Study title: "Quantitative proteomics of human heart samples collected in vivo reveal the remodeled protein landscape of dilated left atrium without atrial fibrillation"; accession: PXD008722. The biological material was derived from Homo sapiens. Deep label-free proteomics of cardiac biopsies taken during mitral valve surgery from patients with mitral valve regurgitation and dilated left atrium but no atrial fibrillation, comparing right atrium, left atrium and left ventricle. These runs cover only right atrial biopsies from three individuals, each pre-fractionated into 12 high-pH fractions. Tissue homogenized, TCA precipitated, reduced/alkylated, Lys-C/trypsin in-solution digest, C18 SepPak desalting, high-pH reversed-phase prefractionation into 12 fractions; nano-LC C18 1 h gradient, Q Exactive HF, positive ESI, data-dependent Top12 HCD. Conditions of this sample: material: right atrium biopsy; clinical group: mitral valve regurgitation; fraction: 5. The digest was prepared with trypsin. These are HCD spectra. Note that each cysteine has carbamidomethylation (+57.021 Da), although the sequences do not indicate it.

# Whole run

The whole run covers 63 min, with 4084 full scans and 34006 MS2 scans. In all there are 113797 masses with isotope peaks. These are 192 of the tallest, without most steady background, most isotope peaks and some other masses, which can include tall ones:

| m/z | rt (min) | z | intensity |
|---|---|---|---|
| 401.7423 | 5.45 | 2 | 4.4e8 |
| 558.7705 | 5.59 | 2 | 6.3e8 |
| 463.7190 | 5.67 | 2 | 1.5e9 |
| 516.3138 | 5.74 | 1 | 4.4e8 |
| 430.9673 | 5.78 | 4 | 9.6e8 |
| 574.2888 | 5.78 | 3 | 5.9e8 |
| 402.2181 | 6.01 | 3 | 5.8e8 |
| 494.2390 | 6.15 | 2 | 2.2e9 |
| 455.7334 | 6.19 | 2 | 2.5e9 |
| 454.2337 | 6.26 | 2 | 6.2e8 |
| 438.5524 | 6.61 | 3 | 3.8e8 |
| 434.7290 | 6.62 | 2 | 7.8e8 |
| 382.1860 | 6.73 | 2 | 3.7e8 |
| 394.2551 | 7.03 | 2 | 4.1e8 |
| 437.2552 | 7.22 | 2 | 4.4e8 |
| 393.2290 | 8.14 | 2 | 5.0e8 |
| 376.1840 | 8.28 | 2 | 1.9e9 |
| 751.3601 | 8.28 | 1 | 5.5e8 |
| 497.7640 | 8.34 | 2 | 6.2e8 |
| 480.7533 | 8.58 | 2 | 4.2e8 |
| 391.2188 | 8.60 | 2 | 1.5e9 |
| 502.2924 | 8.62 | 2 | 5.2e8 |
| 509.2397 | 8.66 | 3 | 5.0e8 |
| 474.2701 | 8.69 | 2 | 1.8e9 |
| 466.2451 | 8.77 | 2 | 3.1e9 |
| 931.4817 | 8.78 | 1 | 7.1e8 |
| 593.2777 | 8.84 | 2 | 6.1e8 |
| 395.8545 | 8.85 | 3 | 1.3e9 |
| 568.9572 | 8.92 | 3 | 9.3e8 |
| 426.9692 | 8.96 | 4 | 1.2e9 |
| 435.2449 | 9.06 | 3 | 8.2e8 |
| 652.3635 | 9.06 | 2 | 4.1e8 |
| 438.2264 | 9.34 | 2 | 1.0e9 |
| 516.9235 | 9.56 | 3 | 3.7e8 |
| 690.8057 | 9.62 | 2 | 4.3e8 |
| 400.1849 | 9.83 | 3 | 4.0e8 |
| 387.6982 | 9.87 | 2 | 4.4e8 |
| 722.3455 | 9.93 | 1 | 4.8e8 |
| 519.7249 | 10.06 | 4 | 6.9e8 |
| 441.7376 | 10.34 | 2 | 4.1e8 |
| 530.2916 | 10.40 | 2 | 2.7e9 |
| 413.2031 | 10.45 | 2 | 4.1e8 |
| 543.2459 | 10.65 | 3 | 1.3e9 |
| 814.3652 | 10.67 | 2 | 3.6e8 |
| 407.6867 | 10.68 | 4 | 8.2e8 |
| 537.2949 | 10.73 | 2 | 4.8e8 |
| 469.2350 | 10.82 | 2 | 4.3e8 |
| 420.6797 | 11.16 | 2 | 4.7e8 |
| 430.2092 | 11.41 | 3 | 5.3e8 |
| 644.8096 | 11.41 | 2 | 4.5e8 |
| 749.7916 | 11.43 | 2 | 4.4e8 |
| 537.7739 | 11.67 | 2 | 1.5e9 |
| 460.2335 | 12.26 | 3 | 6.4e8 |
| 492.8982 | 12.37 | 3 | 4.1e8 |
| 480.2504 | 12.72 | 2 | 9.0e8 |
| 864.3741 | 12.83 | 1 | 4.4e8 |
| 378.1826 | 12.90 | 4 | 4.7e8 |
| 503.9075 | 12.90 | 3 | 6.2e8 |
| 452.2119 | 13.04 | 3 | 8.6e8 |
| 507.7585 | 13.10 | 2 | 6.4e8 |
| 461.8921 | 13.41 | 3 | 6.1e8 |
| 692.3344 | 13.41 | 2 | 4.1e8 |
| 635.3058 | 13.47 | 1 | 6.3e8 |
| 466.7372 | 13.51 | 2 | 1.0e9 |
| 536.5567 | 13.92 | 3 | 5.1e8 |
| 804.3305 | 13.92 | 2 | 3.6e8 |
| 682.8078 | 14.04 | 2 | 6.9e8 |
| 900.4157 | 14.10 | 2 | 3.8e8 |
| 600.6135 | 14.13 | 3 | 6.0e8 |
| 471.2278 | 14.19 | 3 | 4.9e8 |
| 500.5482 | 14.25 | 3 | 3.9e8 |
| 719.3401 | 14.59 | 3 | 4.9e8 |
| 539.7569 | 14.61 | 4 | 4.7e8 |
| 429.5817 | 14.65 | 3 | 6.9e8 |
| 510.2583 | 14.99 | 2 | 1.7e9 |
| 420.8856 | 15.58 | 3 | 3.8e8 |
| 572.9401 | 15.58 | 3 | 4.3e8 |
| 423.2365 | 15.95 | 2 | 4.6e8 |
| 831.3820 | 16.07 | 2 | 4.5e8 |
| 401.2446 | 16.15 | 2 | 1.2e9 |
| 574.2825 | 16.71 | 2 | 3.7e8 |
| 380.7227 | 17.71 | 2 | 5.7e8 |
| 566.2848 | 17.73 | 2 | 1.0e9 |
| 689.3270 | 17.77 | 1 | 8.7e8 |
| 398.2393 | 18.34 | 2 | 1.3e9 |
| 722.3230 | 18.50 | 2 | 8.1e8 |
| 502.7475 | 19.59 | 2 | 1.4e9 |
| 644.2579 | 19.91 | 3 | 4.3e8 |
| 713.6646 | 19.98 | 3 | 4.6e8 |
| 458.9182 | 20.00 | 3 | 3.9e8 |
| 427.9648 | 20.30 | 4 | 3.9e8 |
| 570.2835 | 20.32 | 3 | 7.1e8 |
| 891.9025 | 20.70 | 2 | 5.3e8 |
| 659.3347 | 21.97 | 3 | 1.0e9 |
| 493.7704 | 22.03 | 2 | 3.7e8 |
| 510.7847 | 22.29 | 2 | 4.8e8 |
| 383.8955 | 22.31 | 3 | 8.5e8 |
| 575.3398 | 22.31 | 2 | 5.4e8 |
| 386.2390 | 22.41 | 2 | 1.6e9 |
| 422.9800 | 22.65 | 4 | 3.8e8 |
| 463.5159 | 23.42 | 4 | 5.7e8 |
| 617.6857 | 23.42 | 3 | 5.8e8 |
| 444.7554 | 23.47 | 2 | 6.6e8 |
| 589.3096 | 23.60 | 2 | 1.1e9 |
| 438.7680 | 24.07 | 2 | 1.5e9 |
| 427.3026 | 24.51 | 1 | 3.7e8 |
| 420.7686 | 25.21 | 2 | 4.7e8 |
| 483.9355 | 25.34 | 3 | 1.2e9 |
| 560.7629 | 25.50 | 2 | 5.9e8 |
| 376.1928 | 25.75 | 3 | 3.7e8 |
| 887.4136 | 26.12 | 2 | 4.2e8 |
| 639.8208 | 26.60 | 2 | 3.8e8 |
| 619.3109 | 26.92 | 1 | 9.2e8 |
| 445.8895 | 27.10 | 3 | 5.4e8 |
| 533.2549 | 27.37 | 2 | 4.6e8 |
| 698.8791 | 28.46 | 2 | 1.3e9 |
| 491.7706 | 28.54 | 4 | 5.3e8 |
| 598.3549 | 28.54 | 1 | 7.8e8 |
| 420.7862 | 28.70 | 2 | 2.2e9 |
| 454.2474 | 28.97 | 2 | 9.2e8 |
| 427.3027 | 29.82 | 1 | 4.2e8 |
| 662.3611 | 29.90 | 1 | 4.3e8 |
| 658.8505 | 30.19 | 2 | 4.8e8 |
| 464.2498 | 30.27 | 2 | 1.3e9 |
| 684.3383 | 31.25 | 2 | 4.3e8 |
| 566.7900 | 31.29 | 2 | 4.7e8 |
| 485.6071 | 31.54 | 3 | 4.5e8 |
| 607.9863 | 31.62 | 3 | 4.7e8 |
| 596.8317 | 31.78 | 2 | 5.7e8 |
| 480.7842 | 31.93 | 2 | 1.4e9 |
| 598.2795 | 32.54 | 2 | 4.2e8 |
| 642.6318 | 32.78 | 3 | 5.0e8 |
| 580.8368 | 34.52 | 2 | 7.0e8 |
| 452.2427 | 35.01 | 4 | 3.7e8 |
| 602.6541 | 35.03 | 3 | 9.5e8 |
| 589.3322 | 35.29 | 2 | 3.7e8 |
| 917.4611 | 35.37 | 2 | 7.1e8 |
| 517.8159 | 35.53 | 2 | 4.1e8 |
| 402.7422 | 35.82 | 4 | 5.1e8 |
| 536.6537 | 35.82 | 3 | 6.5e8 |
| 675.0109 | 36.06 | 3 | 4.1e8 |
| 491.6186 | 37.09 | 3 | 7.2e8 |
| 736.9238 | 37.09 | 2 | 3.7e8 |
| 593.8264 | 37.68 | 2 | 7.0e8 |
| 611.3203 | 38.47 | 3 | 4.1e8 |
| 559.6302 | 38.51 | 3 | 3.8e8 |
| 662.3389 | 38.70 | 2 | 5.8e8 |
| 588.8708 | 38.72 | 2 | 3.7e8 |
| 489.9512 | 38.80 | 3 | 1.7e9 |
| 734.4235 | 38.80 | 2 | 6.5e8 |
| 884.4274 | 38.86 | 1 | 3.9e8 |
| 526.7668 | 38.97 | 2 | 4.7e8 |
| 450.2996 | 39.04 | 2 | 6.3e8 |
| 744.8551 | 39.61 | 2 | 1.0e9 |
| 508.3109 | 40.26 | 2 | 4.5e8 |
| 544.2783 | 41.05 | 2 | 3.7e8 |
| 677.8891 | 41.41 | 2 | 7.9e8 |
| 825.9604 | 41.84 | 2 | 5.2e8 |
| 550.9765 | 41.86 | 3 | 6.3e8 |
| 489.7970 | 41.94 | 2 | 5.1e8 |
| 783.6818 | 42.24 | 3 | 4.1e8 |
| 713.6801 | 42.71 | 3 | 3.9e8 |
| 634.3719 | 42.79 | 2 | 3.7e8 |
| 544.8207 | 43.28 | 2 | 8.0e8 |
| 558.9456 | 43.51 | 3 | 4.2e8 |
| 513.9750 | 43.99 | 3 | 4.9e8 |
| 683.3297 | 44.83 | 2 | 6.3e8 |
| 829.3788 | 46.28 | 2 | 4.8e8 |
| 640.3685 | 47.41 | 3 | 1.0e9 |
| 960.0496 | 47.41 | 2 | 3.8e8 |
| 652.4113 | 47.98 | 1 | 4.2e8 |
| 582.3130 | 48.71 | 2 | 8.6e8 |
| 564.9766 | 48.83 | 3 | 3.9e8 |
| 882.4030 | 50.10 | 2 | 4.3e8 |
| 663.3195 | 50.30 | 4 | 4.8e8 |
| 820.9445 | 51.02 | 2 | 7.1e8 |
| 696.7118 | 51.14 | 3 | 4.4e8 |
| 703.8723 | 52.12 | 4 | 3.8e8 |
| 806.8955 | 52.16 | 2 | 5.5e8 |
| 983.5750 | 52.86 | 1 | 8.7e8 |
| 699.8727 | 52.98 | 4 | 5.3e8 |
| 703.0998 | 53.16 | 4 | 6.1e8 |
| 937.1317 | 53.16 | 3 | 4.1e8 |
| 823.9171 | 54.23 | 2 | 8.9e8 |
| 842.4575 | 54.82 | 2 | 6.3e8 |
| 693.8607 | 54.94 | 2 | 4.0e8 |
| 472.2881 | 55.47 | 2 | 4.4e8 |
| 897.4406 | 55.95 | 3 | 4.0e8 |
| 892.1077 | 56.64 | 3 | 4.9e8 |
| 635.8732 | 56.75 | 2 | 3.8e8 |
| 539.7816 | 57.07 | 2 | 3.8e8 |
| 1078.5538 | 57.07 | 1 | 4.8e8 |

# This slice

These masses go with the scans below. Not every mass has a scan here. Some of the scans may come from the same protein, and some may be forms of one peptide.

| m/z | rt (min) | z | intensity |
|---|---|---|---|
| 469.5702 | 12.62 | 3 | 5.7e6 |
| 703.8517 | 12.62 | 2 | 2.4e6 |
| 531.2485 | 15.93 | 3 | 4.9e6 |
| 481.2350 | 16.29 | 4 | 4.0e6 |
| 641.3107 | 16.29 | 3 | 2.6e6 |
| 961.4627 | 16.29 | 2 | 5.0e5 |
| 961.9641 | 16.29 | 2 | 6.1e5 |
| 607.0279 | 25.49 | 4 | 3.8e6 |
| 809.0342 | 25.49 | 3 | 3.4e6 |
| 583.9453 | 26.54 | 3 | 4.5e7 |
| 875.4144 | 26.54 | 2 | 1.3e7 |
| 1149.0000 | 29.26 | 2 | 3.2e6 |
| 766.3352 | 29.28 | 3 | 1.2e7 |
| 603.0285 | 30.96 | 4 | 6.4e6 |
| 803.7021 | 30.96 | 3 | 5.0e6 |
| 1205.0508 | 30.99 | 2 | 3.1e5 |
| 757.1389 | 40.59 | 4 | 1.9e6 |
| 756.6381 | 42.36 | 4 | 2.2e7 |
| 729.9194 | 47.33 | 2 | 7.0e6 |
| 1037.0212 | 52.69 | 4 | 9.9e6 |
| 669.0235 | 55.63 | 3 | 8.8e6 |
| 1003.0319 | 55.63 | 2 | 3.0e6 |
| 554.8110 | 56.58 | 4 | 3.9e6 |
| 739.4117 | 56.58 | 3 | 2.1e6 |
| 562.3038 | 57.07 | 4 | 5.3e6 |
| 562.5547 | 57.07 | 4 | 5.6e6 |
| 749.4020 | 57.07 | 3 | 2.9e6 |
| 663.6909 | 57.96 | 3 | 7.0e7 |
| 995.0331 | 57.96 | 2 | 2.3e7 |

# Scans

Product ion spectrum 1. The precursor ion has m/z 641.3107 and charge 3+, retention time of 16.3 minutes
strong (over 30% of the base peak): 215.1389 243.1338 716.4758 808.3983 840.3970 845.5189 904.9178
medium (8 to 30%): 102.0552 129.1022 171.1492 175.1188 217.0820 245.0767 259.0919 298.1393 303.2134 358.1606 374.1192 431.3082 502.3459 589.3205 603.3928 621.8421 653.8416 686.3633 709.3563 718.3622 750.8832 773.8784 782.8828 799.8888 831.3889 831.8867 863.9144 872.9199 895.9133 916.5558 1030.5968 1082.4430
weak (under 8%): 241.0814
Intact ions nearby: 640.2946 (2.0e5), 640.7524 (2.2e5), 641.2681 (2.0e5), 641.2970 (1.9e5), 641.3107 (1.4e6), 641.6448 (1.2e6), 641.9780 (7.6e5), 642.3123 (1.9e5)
Best match: LEDEEEM[Oxidation]NAELTAKKR
ID confidence: secure
Identified fragments:
215.1389	a2
840.3970	y14^2
808.3983	y14-CH4SO^2
243.1338	b2
904.9178	y15^2
845.5189	y7
716.4758	y6
603.3928	y5
653.8416	y11^2
1030.5968	y9
175.1188	y1
718.3622	y12^2
916.5558	y8
102.0552	immonium E
245.0767	int ED
782.8828	y13^2
589.3205	y10^2
872.9199	y15-CH4SO^2
831.8867	y14-NH3^2
358.1606	b3
502.3459	y4
895.9133	y15-H2O^2
621.8421	y11-CH4SO^2
374.1192	int EDE
750.8832	y13-CH4SO^2
303.2134	y2
773.8784	y13-H2O^2
709.3563	y12-H2O^2
686.3633	y12-CH4SO^2
217.0820	int ED-CO
831.3889	y14-H2O^2
259.0919	int EE
431.3082	y3
241.0814	int EE-H2O

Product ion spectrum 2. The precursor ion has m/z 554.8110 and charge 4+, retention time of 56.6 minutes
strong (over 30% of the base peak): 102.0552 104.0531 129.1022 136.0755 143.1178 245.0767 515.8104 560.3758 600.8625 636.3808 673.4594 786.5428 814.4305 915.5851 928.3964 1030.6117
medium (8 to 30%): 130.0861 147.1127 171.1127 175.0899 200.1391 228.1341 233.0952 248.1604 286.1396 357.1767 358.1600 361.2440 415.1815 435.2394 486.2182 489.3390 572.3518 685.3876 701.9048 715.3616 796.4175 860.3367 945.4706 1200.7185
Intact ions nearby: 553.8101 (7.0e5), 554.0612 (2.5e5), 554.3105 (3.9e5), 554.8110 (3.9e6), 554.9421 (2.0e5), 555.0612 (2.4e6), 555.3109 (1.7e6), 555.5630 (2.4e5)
Best match: VKNLTEEMAGLDEIIAKLTK
ID confidence: secure
Identified fragments:
673.4594	y6
600.8625	y11^2
636.3808	y12^2
104.0531	immonium M
129.1022	y1-H2O
560.3758	y5
1030.6117	y9
786.5428	y7
814.4305	b7
102.0552	immonium E
143.1178	int GL-CO
515.8104	y9^2
245.0767	int DE
915.5851	y8
489.3390	y4
248.1604	y2
572.3518	y10^2
361.2440	y3
286.1396	int GLD
358.1600	int LDE
147.1127	y1
701.9048	y13^2
200.1391	int AK
415.1815	int GLDE
171.1127	int GL
685.3876	b6
1200.7185	y11
796.4175	b7-H2O
945.4706	b8
357.1767	int AGLD
228.1341	int NL
130.0861	y1-NH3

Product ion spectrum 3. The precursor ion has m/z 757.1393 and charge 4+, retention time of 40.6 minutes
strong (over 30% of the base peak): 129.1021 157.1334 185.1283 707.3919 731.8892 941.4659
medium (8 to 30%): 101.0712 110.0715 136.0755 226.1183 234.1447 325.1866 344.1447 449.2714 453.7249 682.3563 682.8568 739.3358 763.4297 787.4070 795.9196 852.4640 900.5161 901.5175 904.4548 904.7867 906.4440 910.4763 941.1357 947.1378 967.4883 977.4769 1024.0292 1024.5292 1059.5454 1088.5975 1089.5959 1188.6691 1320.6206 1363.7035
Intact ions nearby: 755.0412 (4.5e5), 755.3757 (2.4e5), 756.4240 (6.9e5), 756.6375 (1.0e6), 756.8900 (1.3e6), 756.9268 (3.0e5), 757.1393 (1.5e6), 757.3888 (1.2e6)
Best match: ALQEAHQQALDDLQVEEDKVNSLSKSK via the M+2 peak
ID confidence: probable
Identified fragments:
157.1334	a2
185.1283	b2
731.8892	y13^2
129.1021	y1-H2O
101.0712	immonium Q
1089.5959	y10-NH3 M+1
967.4883	y17^2
904.7867	y24^3 M+1
1024.5292	y18^2 M+1
977.4769	b9
787.4070	y14-NH3^2
947.1378	y25^3
1024.0292	y18^2
763.4297	y7
682.8568	y12^2 M+1
682.3563	y12^2
1363.7035	y12
795.9196	y14^2
1088.5975	y10-NH3
234.1447	y2
453.7249	b8^2
906.4440	b8
449.2714	y4
904.4548	y24^3
1320.6206	b12
344.1447	int LDD
110.0715	immonium H
1059.5454	y19^2
852.4640	y15^2

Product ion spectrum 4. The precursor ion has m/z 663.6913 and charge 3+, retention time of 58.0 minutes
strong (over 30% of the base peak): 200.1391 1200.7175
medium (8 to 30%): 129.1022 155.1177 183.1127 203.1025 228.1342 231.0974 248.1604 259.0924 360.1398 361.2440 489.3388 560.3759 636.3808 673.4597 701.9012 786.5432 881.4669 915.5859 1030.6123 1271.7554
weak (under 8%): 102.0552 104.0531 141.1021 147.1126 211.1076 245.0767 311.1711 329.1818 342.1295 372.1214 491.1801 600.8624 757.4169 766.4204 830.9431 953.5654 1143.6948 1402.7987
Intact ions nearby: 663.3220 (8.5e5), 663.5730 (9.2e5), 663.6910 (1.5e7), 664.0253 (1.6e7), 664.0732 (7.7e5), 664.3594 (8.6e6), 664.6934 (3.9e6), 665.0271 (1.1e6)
Relative to scan 2, this peptide measures about 227.16 Da lighter. Recurring here: scan 2's y6, y7, y8, y9, y11, y11^2, y12^2 and y13^2.
Best match: NLTEEMAGLDEIIAKLTK
ID confidence: secure
Identified fragments:
200.1391	a2
1200.7175	y11
1030.6123	y9
228.1342	b2
673.4597	y6
360.1398	int TEE
560.3759	y5
1271.7554	y12
231.0974	int TE
915.5859	y8
786.5432	y7
203.1025	int TE-CO
361.2440	y3
881.4669	y16^2
248.1604	y2
489.3388	y4
636.3808	y12^2
701.9012	y13^2
259.0924	int EE
129.1022	y1-H2O
1143.6948	y10
147.1126	y1
600.8624	y11^2
766.4204	y14^2
1402.7987	y13
830.9431	y15^2
329.1818	b3
245.0767	int DE
102.0552	immonium E
311.1711	b3-H2O
491.1801	int TEEM
211.1076	b2-NH3
104.0531	immonium M
757.4169	y14-H2O^2
342.1295	int TEE-H2O

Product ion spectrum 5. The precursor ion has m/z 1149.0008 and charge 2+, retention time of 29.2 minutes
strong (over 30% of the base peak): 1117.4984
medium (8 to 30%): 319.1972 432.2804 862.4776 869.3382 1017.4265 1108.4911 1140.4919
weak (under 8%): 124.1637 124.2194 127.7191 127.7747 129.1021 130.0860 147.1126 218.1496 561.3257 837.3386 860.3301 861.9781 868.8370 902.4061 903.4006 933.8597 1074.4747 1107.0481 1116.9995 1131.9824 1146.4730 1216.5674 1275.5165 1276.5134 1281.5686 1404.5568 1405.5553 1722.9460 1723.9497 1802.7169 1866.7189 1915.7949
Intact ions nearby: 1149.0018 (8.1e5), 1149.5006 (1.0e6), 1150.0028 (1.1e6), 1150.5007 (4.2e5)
Best match: EMNERLEDEEEM[Oxidation]NAELTAK
ID confidence: secure
Identified fragments:
1140.4919	precursor-NH3^2
1017.4265	b8
319.1972	y3
432.2804	y4
218.1496	y2
1116.9995	precursor-CH4SO^2
147.1126	y1
129.1021	y1-H2O
1276.5134	b10 M+1
1275.5165	b10
561.3257	y5
1404.5568	b11
902.4061	b7
860.3301	b14-NH3^2
1146.4730	b9
1216.5674	y11-CH4SO
130.0860	y1-NH3
868.8370	b14^2

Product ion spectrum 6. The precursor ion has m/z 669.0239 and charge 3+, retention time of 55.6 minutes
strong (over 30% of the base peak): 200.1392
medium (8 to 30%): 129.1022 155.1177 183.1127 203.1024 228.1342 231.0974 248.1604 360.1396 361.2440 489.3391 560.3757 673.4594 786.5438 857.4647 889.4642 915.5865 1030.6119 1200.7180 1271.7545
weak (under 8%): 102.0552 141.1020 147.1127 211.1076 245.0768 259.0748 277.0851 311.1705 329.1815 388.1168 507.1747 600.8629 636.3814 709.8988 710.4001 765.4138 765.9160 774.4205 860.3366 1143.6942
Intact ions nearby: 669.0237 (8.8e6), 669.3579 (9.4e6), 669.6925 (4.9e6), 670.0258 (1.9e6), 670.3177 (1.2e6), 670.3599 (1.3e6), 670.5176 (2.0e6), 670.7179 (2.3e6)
Compared with scan 4, this peptide measures about 16.00 Da heavier. The peaks in common include that scan's y7, y8, y9, y10, y11, y11^2, y12 and y12^2. Shifted by that mass, divided by the ion's charge: that scan's y13^2 to 709.8988, y14^2 to 774.4205, y16^2 to 889.4642.
Best match: NLTEEM[Oxidation]AGLDEIIAKLTK
ID confidence: secure
Identified fragments:
200.1392	a2
673.4594	y6
1200.7180	y11
228.1342	b2
560.3757	y5
1030.6119	y9
1271.7545	y12
248.1604	y2
129.1022	y1-H2O
489.3391	y4
361.2440	y3
786.5438	y7
889.4642	y16^2
915.5865	y8
231.0974	int TE
857.4647	y16-CH4SO^2
360.1396	int TEE
203.1024	int TE-CO
1143.6942	y10
147.1127	y1
710.4001	y13^2 M+1
774.4205	y14^2
329.1815	b3
709.8988	y13^2
636.3814	y12^2
245.0768	int DE
765.9160	y14-H2O^2 M+1
277.0851	int EM[Oxidation]
765.4138	y14-H2O^2
102.0552	immonium E
259.0748	int EM[Oxidation]-H2O
311.1705	b3-H2O
211.1076	b2-NH3
600.8629	y11^2
507.1747	int TEEM[Oxidation]

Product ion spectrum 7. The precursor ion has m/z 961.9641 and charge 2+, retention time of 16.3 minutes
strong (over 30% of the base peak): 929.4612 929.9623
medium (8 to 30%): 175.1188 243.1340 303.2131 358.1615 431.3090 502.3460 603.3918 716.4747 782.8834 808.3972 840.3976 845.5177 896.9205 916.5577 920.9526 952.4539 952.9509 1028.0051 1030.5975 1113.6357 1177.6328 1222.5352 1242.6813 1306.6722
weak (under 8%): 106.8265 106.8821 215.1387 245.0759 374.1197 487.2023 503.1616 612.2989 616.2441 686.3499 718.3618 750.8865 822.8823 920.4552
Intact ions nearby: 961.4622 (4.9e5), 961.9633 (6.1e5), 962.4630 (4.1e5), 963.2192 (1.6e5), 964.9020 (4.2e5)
Best match: LEDEEEM[Oxidation]NAELTAKKR via the M+1 peak
ID confidence: secure
Identified fragments:
929.9623	precursor-CH4SO^2 M+1
929.4612	precursor-CH4SO^2
175.1188	y1
952.9509	precursor-NH3^2
1030.5975	y9
716.4747	y6
840.3976	y14^2
845.5177	y7
916.5577	y8
603.3918	y5
952.4539	precursor-H2O^2
502.3460	y4
303.2131	y2
1177.6328	y10
431.3090	y3
1242.6813	y11-CH4SO
1113.6357	y10-CH4SO
808.3972	y14-CH4SO^2
782.8834	y13^2
358.1615	b3
243.1340	b2
1306.6722	y11
245.0759	int ED
374.1197	int EDE
215.1387	a2
616.2441	b5
750.8865	y13-CH4SO^2
503.1616	int EDEE
718.3618	y12^2
487.2023	b4

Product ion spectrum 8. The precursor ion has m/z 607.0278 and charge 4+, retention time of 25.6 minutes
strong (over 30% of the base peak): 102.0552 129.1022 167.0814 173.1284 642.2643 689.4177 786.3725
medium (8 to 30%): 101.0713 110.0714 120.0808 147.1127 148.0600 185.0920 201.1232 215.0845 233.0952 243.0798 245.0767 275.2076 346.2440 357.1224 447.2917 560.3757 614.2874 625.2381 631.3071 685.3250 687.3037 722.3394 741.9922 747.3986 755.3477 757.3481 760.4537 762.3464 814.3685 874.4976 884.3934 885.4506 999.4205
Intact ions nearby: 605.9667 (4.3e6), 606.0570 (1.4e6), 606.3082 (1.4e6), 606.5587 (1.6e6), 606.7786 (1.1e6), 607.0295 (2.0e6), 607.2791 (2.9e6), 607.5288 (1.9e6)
Compared with scan 5, this peptide measures about 128.10 Da heavier. Shared peaks include scan 5's y1. Shifted by that mass: that scan's y2 to 346.2440 (y3 here), y3 to 447.2917 (y4 here), y4 to 560.3757 (y5 here), y5 to 689.4177 (y6 here).
Best match: EMNERLEDEEEM[Oxidation]NAELTAKK
ID confidence: secure
Identified fragments:
102.0552	a1
129.1022	y1-H2O
689.4177	y6
642.2643	b5-H2O
874.4976	y8
560.3757	y5
447.2917	y4
147.1127	y1
760.4537	y7
233.0952	a2
755.3477	b6-H2O
999.4205	b8-H2O
245.0767	int ED
275.2076	y2
762.3464	y13^2
357.1224	b3-H2O
243.0798	b2-H2O
884.3934	b7-H2O
722.3394	y18^3
346.2440	y3
631.3071	y11-H2O^2

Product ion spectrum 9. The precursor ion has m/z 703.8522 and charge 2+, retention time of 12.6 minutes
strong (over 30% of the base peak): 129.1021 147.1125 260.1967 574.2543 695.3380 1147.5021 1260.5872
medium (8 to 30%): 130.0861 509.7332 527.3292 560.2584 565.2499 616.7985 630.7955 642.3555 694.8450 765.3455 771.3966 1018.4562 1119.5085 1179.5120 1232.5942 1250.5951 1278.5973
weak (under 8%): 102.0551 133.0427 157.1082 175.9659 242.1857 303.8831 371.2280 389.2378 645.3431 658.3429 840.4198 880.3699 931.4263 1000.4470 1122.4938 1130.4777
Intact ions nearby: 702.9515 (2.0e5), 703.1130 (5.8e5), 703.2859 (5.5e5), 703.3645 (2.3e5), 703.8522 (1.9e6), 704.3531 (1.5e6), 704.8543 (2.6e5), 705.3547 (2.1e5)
Best match: RKLEDECSELK
ID confidence: secure
Identified fragments:
1147.5021	b9
129.1021	y1-H2O
260.1967	y2
147.1125	y1
1260.5872	b10
574.2543	b9^2
695.3380	precursor-NH3^2
642.3555	b5
694.8450	precursor-H2O^2
130.0861	y1-NH3
1232.5942	a10
1119.5085	a9
630.7955	b10^2
765.3455	y6
565.2499	b9-H2O^2
527.3292	b4
771.3966	b6
509.7332	b8^2
1018.4562	b8
1250.5951	y10
616.7985	y10-H2O^2
1130.4777	b9-NH3
931.4263	b7
242.1857	y2-H2O
371.2280	y3-H2O
102.0551	immonium E
133.0427	immonium C(cam)
1000.4470	b8-H2O
880.3699	y7
1122.4938	y9
389.2378	y3

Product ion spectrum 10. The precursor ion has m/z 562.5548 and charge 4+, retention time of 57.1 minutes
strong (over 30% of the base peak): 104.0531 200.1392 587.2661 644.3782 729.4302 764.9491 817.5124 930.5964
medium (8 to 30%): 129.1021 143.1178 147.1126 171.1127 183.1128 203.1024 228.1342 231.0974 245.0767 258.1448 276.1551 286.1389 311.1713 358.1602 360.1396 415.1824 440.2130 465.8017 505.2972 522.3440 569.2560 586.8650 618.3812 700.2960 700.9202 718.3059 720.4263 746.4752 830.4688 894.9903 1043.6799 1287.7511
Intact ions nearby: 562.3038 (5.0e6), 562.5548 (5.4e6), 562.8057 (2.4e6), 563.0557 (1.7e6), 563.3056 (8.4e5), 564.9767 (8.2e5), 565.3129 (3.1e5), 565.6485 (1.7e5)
Best match: NLTEEMAGLDEIIAKLTKEK via the M+1 peak
ID confidence: secure
Identified fragments:
729.4302	y13^2
644.3782	y11^2
200.1392	a2
764.9491	y14^2
817.5124	y7
930.5964	y8
104.0531	immonium M
587.2661	b5
360.1396	int TEE
245.0767	int DE
228.1342	b2
143.1178	int GL-CO
586.8650	y10^2
700.9202	y12^2
231.0974	int TE
129.1021	y1-H2O
746.4752	y6
618.3812	y5
358.1602	int LDE
203.1024	int TE-CO
718.3059	b6
522.3440	y9^2
1043.6799	y9
415.1824	int GLDE
276.1551	y2
569.2560	b5-H2O
505.2972	y4
440.2130	b4-H2O
286.1389	int GLD
465.8017	y8^2
894.9903	y16^2
830.4688	y15^2
1287.7511	y11
311.1713	b3-H2O
258.1448	y2-H2O
147.1126	y1
171.1127	int GL
720.4263	y13-H2O^2
700.2960	b6-H2O

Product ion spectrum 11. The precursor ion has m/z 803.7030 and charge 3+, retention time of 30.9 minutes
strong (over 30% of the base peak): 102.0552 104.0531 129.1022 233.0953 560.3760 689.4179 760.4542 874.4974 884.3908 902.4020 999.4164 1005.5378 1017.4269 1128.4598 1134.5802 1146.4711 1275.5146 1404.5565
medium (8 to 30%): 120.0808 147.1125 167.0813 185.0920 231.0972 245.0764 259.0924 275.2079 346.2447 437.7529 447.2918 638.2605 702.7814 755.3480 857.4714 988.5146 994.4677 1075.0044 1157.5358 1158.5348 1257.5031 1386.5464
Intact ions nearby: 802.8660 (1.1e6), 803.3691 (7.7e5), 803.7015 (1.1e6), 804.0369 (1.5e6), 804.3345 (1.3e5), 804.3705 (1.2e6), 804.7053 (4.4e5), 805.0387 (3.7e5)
Against scan 8, this peptide measures about 15.99 Da lighter. Recurring here: scan 8's y1, y2, y3, y4, y5, y6, y7 and y8.
Best match: EMNERLEDEEEMNAELTAKK
ID confidence: secure
Identified fragments:
874.4974	y8
102.0552	a1
760.4542	y7
1404.5565	b11
1005.5378	y9
689.4179	y6
129.1022	y1-H2O
1146.4711	b9
1275.5146	b10
1017.4269	b8
233.0953	a2
1134.5802	y10
104.0531	immonium M
884.3908	b7-H2O
560.3760	y5
999.4164	b8-H2O
902.4020	b7
1128.4598	b9-H2O
447.2918	y4
1075.0044	y18^2
147.1125	y1
259.0924	int EE
1386.5464	b11-H2O
1257.5031	b10-H2O
857.4714	y8-NH3
245.0764	int ED
638.2605	b10^2
702.7814	b11^2
346.2447	y3
275.2079	y2
755.3480	b6-H2O
231.0972	int EE-CO
437.7529	y8^2
988.5146	y9-NH3

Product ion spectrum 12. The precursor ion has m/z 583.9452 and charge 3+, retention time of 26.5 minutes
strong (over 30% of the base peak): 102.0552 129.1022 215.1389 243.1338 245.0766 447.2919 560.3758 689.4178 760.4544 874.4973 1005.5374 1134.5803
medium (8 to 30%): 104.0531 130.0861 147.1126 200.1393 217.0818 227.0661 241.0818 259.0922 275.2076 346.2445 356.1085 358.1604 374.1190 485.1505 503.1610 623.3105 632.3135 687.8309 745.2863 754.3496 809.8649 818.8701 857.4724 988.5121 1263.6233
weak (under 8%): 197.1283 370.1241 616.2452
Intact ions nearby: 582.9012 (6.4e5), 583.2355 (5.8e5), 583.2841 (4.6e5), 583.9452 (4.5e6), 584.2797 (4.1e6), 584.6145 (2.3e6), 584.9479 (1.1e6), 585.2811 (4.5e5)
Compared with scan 11, the neutral mass is about 659.27 Da lighter. Recurring here: scan 11's y3, y4, y5, y6, y7, y8, y9 and y10. Moved by the same mass: scan 11's b7 to 243.1338 (b2 here), b8 to 358.1604 (b3 here), b10 to 616.2452 (b5 here), b11 to 745.2863 (b6 here).
Best match: LEDEEEMNAELTAKK
ID confidence: secure
Identified fragments:
215.1389	a2
874.4973	y8
245.0766	int ED
1005.5374	y9
129.1022	y1-H2O
243.1338	b2
760.4544	y7
560.3758	y5
689.4178	y6
102.0552	immonium E
1134.5803	y10
447.2919	y4
374.1190	int EDE
754.3496	y13^2
217.0818	int ED-CO
503.1610	int EDEE
259.0922	int EE
104.0531	immonium M
147.1126	y1
275.2076	y2
346.2445	y3
1263.6233	y11
356.1085	int EDE-H2O
241.0818	int EE-H2O
857.4724	y8-NH3
818.8701	y14^2
809.8649	y14-H2O^2
200.1393	int AK
130.0861	y1-NH3
623.3105	y11-H2O^2
745.2863	b6
988.5121	y9-NH3
358.1604	b3
632.3135	y11^2
227.0661	int ED-H2O
687.8309	y12-H2O^2
616.2452	b5

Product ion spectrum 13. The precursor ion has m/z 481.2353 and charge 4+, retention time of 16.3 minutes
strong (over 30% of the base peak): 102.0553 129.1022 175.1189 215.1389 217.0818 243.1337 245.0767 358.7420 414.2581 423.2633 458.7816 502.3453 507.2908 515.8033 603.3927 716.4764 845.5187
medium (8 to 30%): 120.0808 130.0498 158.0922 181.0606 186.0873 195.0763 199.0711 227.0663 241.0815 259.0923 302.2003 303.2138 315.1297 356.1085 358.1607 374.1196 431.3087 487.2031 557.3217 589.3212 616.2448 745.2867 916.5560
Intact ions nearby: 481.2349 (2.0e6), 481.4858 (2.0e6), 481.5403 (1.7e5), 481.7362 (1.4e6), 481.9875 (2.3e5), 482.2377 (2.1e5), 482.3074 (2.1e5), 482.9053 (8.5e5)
The same neutral mass as scan 1, in a different charge state and at about the same time. Recurring here: that scan's y2, y3, y4, y5, y6, y7, y8 and y10^2.
Best match: LEDEEEM[Oxidation]NAELTAKKR
ID confidence: secure
Identified fragments:
215.1389	a2
603.3927	y5
515.8033	y9^2
102.0553	immonium E
716.4764	y6
458.7816	y8^2
243.1337	b2
845.5187	y7
423.2633	y7^2
502.3453	y4
245.0767	int ED
175.1189	y1
217.0818	int ED-CO
414.2581	y7-H2O^2
358.7420	y6^2
507.2908	y9-NH3^2
589.3212	y10^2
358.1607	b3
374.1196	int EDE
431.3087	y3
302.2003	y5^2
186.0873	int NA
303.2138	y2
487.2031	b4
616.2448	b5
227.0663	int ED-H2O
356.1085	int EDE-H2O
158.0922	y1-NH3
241.0815	int EE-H2O
315.1297	int NAE
916.5560	y8
745.2867	b6
259.0923	int EE
557.3217	y10-CH4SO^2

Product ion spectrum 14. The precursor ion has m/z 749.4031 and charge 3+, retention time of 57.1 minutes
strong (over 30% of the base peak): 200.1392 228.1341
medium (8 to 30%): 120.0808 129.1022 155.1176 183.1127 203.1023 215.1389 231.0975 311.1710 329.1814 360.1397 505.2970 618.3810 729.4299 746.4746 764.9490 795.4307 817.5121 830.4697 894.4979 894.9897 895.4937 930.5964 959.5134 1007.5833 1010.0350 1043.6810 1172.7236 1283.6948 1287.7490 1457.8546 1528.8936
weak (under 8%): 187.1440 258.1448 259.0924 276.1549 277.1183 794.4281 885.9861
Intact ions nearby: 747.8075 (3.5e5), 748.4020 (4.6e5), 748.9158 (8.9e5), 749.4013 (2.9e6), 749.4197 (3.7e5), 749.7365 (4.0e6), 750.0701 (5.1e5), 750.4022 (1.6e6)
Relative to scan 4, this peptide measures about 257.14 Da heavier. Shared peaks include that scan's b2 and b3. Moved by the same mass: that scan's y2 to 505.2970 (y4 here), y3 to 618.3810 (y5 here), y4 to 746.4746 (y6 here), y5 to 817.5121 (y7 here), y6 to 930.5964 (y8 here).
Best match: NLTEEMAGLDEIIAKLTKEK
ID confidence: secure
Identified fragments:
200.1392	a2
228.1341	b2
1010.0350	y18^2
930.5964	y8
817.5121	y7
1287.7490	y11
764.9490	y14^2
729.4299	y13^2
1457.8546	y13
830.4697	y15^2
231.0975	int TE
895.4937	y16^2 M+1
360.1397	int TEE
746.4746	y6
959.5134	y17^2
894.9897	y16^2
618.3810	y5
129.1022	y1-H2O
1172.7236	y10
311.1710	b3-H2O
1528.8936	y14
505.2970	y4
1043.6810	y9
203.1023	int TE-CO
329.1814	b3
215.1389	int LT
187.1440	int LT-CO
259.0924	int EE
885.9861	y16-H2O^2
258.1448	y2-H2O
276.1549	y2

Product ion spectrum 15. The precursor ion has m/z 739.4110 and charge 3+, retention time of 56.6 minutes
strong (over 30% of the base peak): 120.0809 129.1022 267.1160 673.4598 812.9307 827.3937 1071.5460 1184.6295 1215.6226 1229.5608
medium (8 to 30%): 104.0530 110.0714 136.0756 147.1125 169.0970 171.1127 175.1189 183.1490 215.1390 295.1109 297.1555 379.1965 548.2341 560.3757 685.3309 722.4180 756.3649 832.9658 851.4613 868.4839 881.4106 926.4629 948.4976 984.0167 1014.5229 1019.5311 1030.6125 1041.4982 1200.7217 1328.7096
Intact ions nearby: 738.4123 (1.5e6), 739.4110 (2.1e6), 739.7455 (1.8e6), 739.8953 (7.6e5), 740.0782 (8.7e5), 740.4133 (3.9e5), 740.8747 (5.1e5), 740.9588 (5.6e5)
The same neutral mass as scan 2, at another charge and at about the same time. The peaks in common include scan 2's y1, y5, y6, y9 and y11.
Best match: VKNLTEEMAGLDEIIAKLTK
ID confidence: probable
Identified fragments:
129.1022	y1-H2O
673.4598	y6
104.0530	immonium M
1030.6125	y9
560.3757	y5
1200.7217	y11
147.1125	y1

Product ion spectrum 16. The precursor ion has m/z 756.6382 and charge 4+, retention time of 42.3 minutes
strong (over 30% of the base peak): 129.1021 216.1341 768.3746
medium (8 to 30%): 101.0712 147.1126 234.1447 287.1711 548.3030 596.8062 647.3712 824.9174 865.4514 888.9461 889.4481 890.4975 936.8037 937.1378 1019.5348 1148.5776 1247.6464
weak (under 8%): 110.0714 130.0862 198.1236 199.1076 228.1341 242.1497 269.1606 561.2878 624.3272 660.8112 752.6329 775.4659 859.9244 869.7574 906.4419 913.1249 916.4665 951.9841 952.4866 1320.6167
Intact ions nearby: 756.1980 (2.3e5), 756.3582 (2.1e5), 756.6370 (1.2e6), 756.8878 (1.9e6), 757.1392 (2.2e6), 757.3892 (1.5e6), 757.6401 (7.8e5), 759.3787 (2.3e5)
Best match: ALQEAHQQALDDLQVEEDKVNSLSKSK
ID confidence: uncertain
Identified fragments:
129.1021	y1-H2O
216.1341	y2-H2O
234.1447	y2
101.0712	immonium Q
147.1126	y1
130.0862	y1-NH3
1320.6167	b12
906.4419	b8
110.0714	immonium H
660.8112	b12^2

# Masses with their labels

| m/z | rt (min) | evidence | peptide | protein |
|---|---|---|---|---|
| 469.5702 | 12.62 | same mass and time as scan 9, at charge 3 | RKLEDECSELK | MYH6 (or a close relative) |
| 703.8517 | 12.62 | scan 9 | RKLEDECSELK | MYH6 (or a close relative) |
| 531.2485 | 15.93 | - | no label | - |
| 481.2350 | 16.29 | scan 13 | LEDEEEM[Oxidation]NAELTAKKR | MYH6 (or a close relative) |
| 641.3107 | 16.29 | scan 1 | LEDEEEM[Oxidation]NAELTAKKR | MYH6 (or a close relative) |
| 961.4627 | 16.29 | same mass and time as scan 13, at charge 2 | LEDEEEM[Oxidation]NAELTAKKR | MYH6 (or a close relative) |
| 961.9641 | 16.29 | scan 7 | LEDEEEM[Oxidation]NAELTAKKR via the M+1 peak | MYH6 (or a close relative) |
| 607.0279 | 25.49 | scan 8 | EMNERLEDEEEM[Oxidation]NAELTAKK | MYH6 (or a close relative) |
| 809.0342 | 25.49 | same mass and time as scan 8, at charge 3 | EMNERLEDEEEM[Oxidation]NAELTAKK | MYH6 (or a close relative) |
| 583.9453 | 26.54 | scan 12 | LEDEEEMNAELTAKK | MYH6 (or a close relative) |
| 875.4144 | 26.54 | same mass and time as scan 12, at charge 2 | LEDEEEMNAELTAKK | MYH6 (or a close relative) |
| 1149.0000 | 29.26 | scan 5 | EMNERLEDEEEM[Oxidation]NAELTAK | MYH6 (or a close relative) |
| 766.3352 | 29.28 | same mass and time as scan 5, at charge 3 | EMNERLEDEEEM[Oxidation]NAELTAK | MYH6 (or a close relative) |
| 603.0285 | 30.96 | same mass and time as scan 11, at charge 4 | EMNERLEDEEEMNAELTAKK | MYH6 (or a close relative) |
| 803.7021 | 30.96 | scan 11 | EMNERLEDEEEMNAELTAKK | MYH6 (or a close relative) |
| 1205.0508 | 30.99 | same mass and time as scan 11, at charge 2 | EMNERLEDEEEMNAELTAKK | MYH6 (or a close relative) |
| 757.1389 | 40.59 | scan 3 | ALQEAHQQALDDLQVEEDKVNSLSKSK via the M+2 peak | MYH6 |
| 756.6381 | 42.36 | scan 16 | ALQEAHQQALDDLQVEEDKVNSLSKSK (uncertain) | MYH6, if the peptide is right |
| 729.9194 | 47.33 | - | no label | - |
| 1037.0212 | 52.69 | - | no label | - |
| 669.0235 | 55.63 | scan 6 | NLTEEM[Oxidation]AGLDEIIAKLTK | MYH6 (or a close relative) |
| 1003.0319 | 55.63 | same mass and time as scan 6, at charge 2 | NLTEEM[Oxidation]AGLDEIIAKLTK | MYH6 (or a close relative) |
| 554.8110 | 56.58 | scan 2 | VKNLTEEMAGLDEIIAKLTK | MYH6 (or a close relative) |
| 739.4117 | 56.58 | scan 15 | VKNLTEEMAGLDEIIAKLTK | MYH6 (or a close relative) |
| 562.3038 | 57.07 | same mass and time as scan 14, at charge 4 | NLTEEMAGLDEIIAKLTKEK | MYH6 (or a close relative) |
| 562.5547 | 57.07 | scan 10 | NLTEEMAGLDEIIAKLTKEK via the M+1 peak | MYH6 (or a close relative) |
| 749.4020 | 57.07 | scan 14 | NLTEEMAGLDEIIAKLTKEK | MYH6 (or a close relative) |
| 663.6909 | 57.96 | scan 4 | NLTEEMAGLDEIIAKLTK | MYH6 (or a close relative) |
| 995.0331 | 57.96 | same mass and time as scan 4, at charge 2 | NLTEEMAGLDEIIAKLTK | MYH6 (or a close relative) |

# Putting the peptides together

- Scans 1, 2, 3, 4, 5, 6, 7, 8, 9, 10, 11, 12, 13, 14 and 15: 9 peptides of Myosin-6 (MYH6, P13533). These scans cover residues 923-953, 977-998 and 1000-1026 of its 1939 residues. 8 of the peptides could also come from a close relative. Scan 16 may belong here too.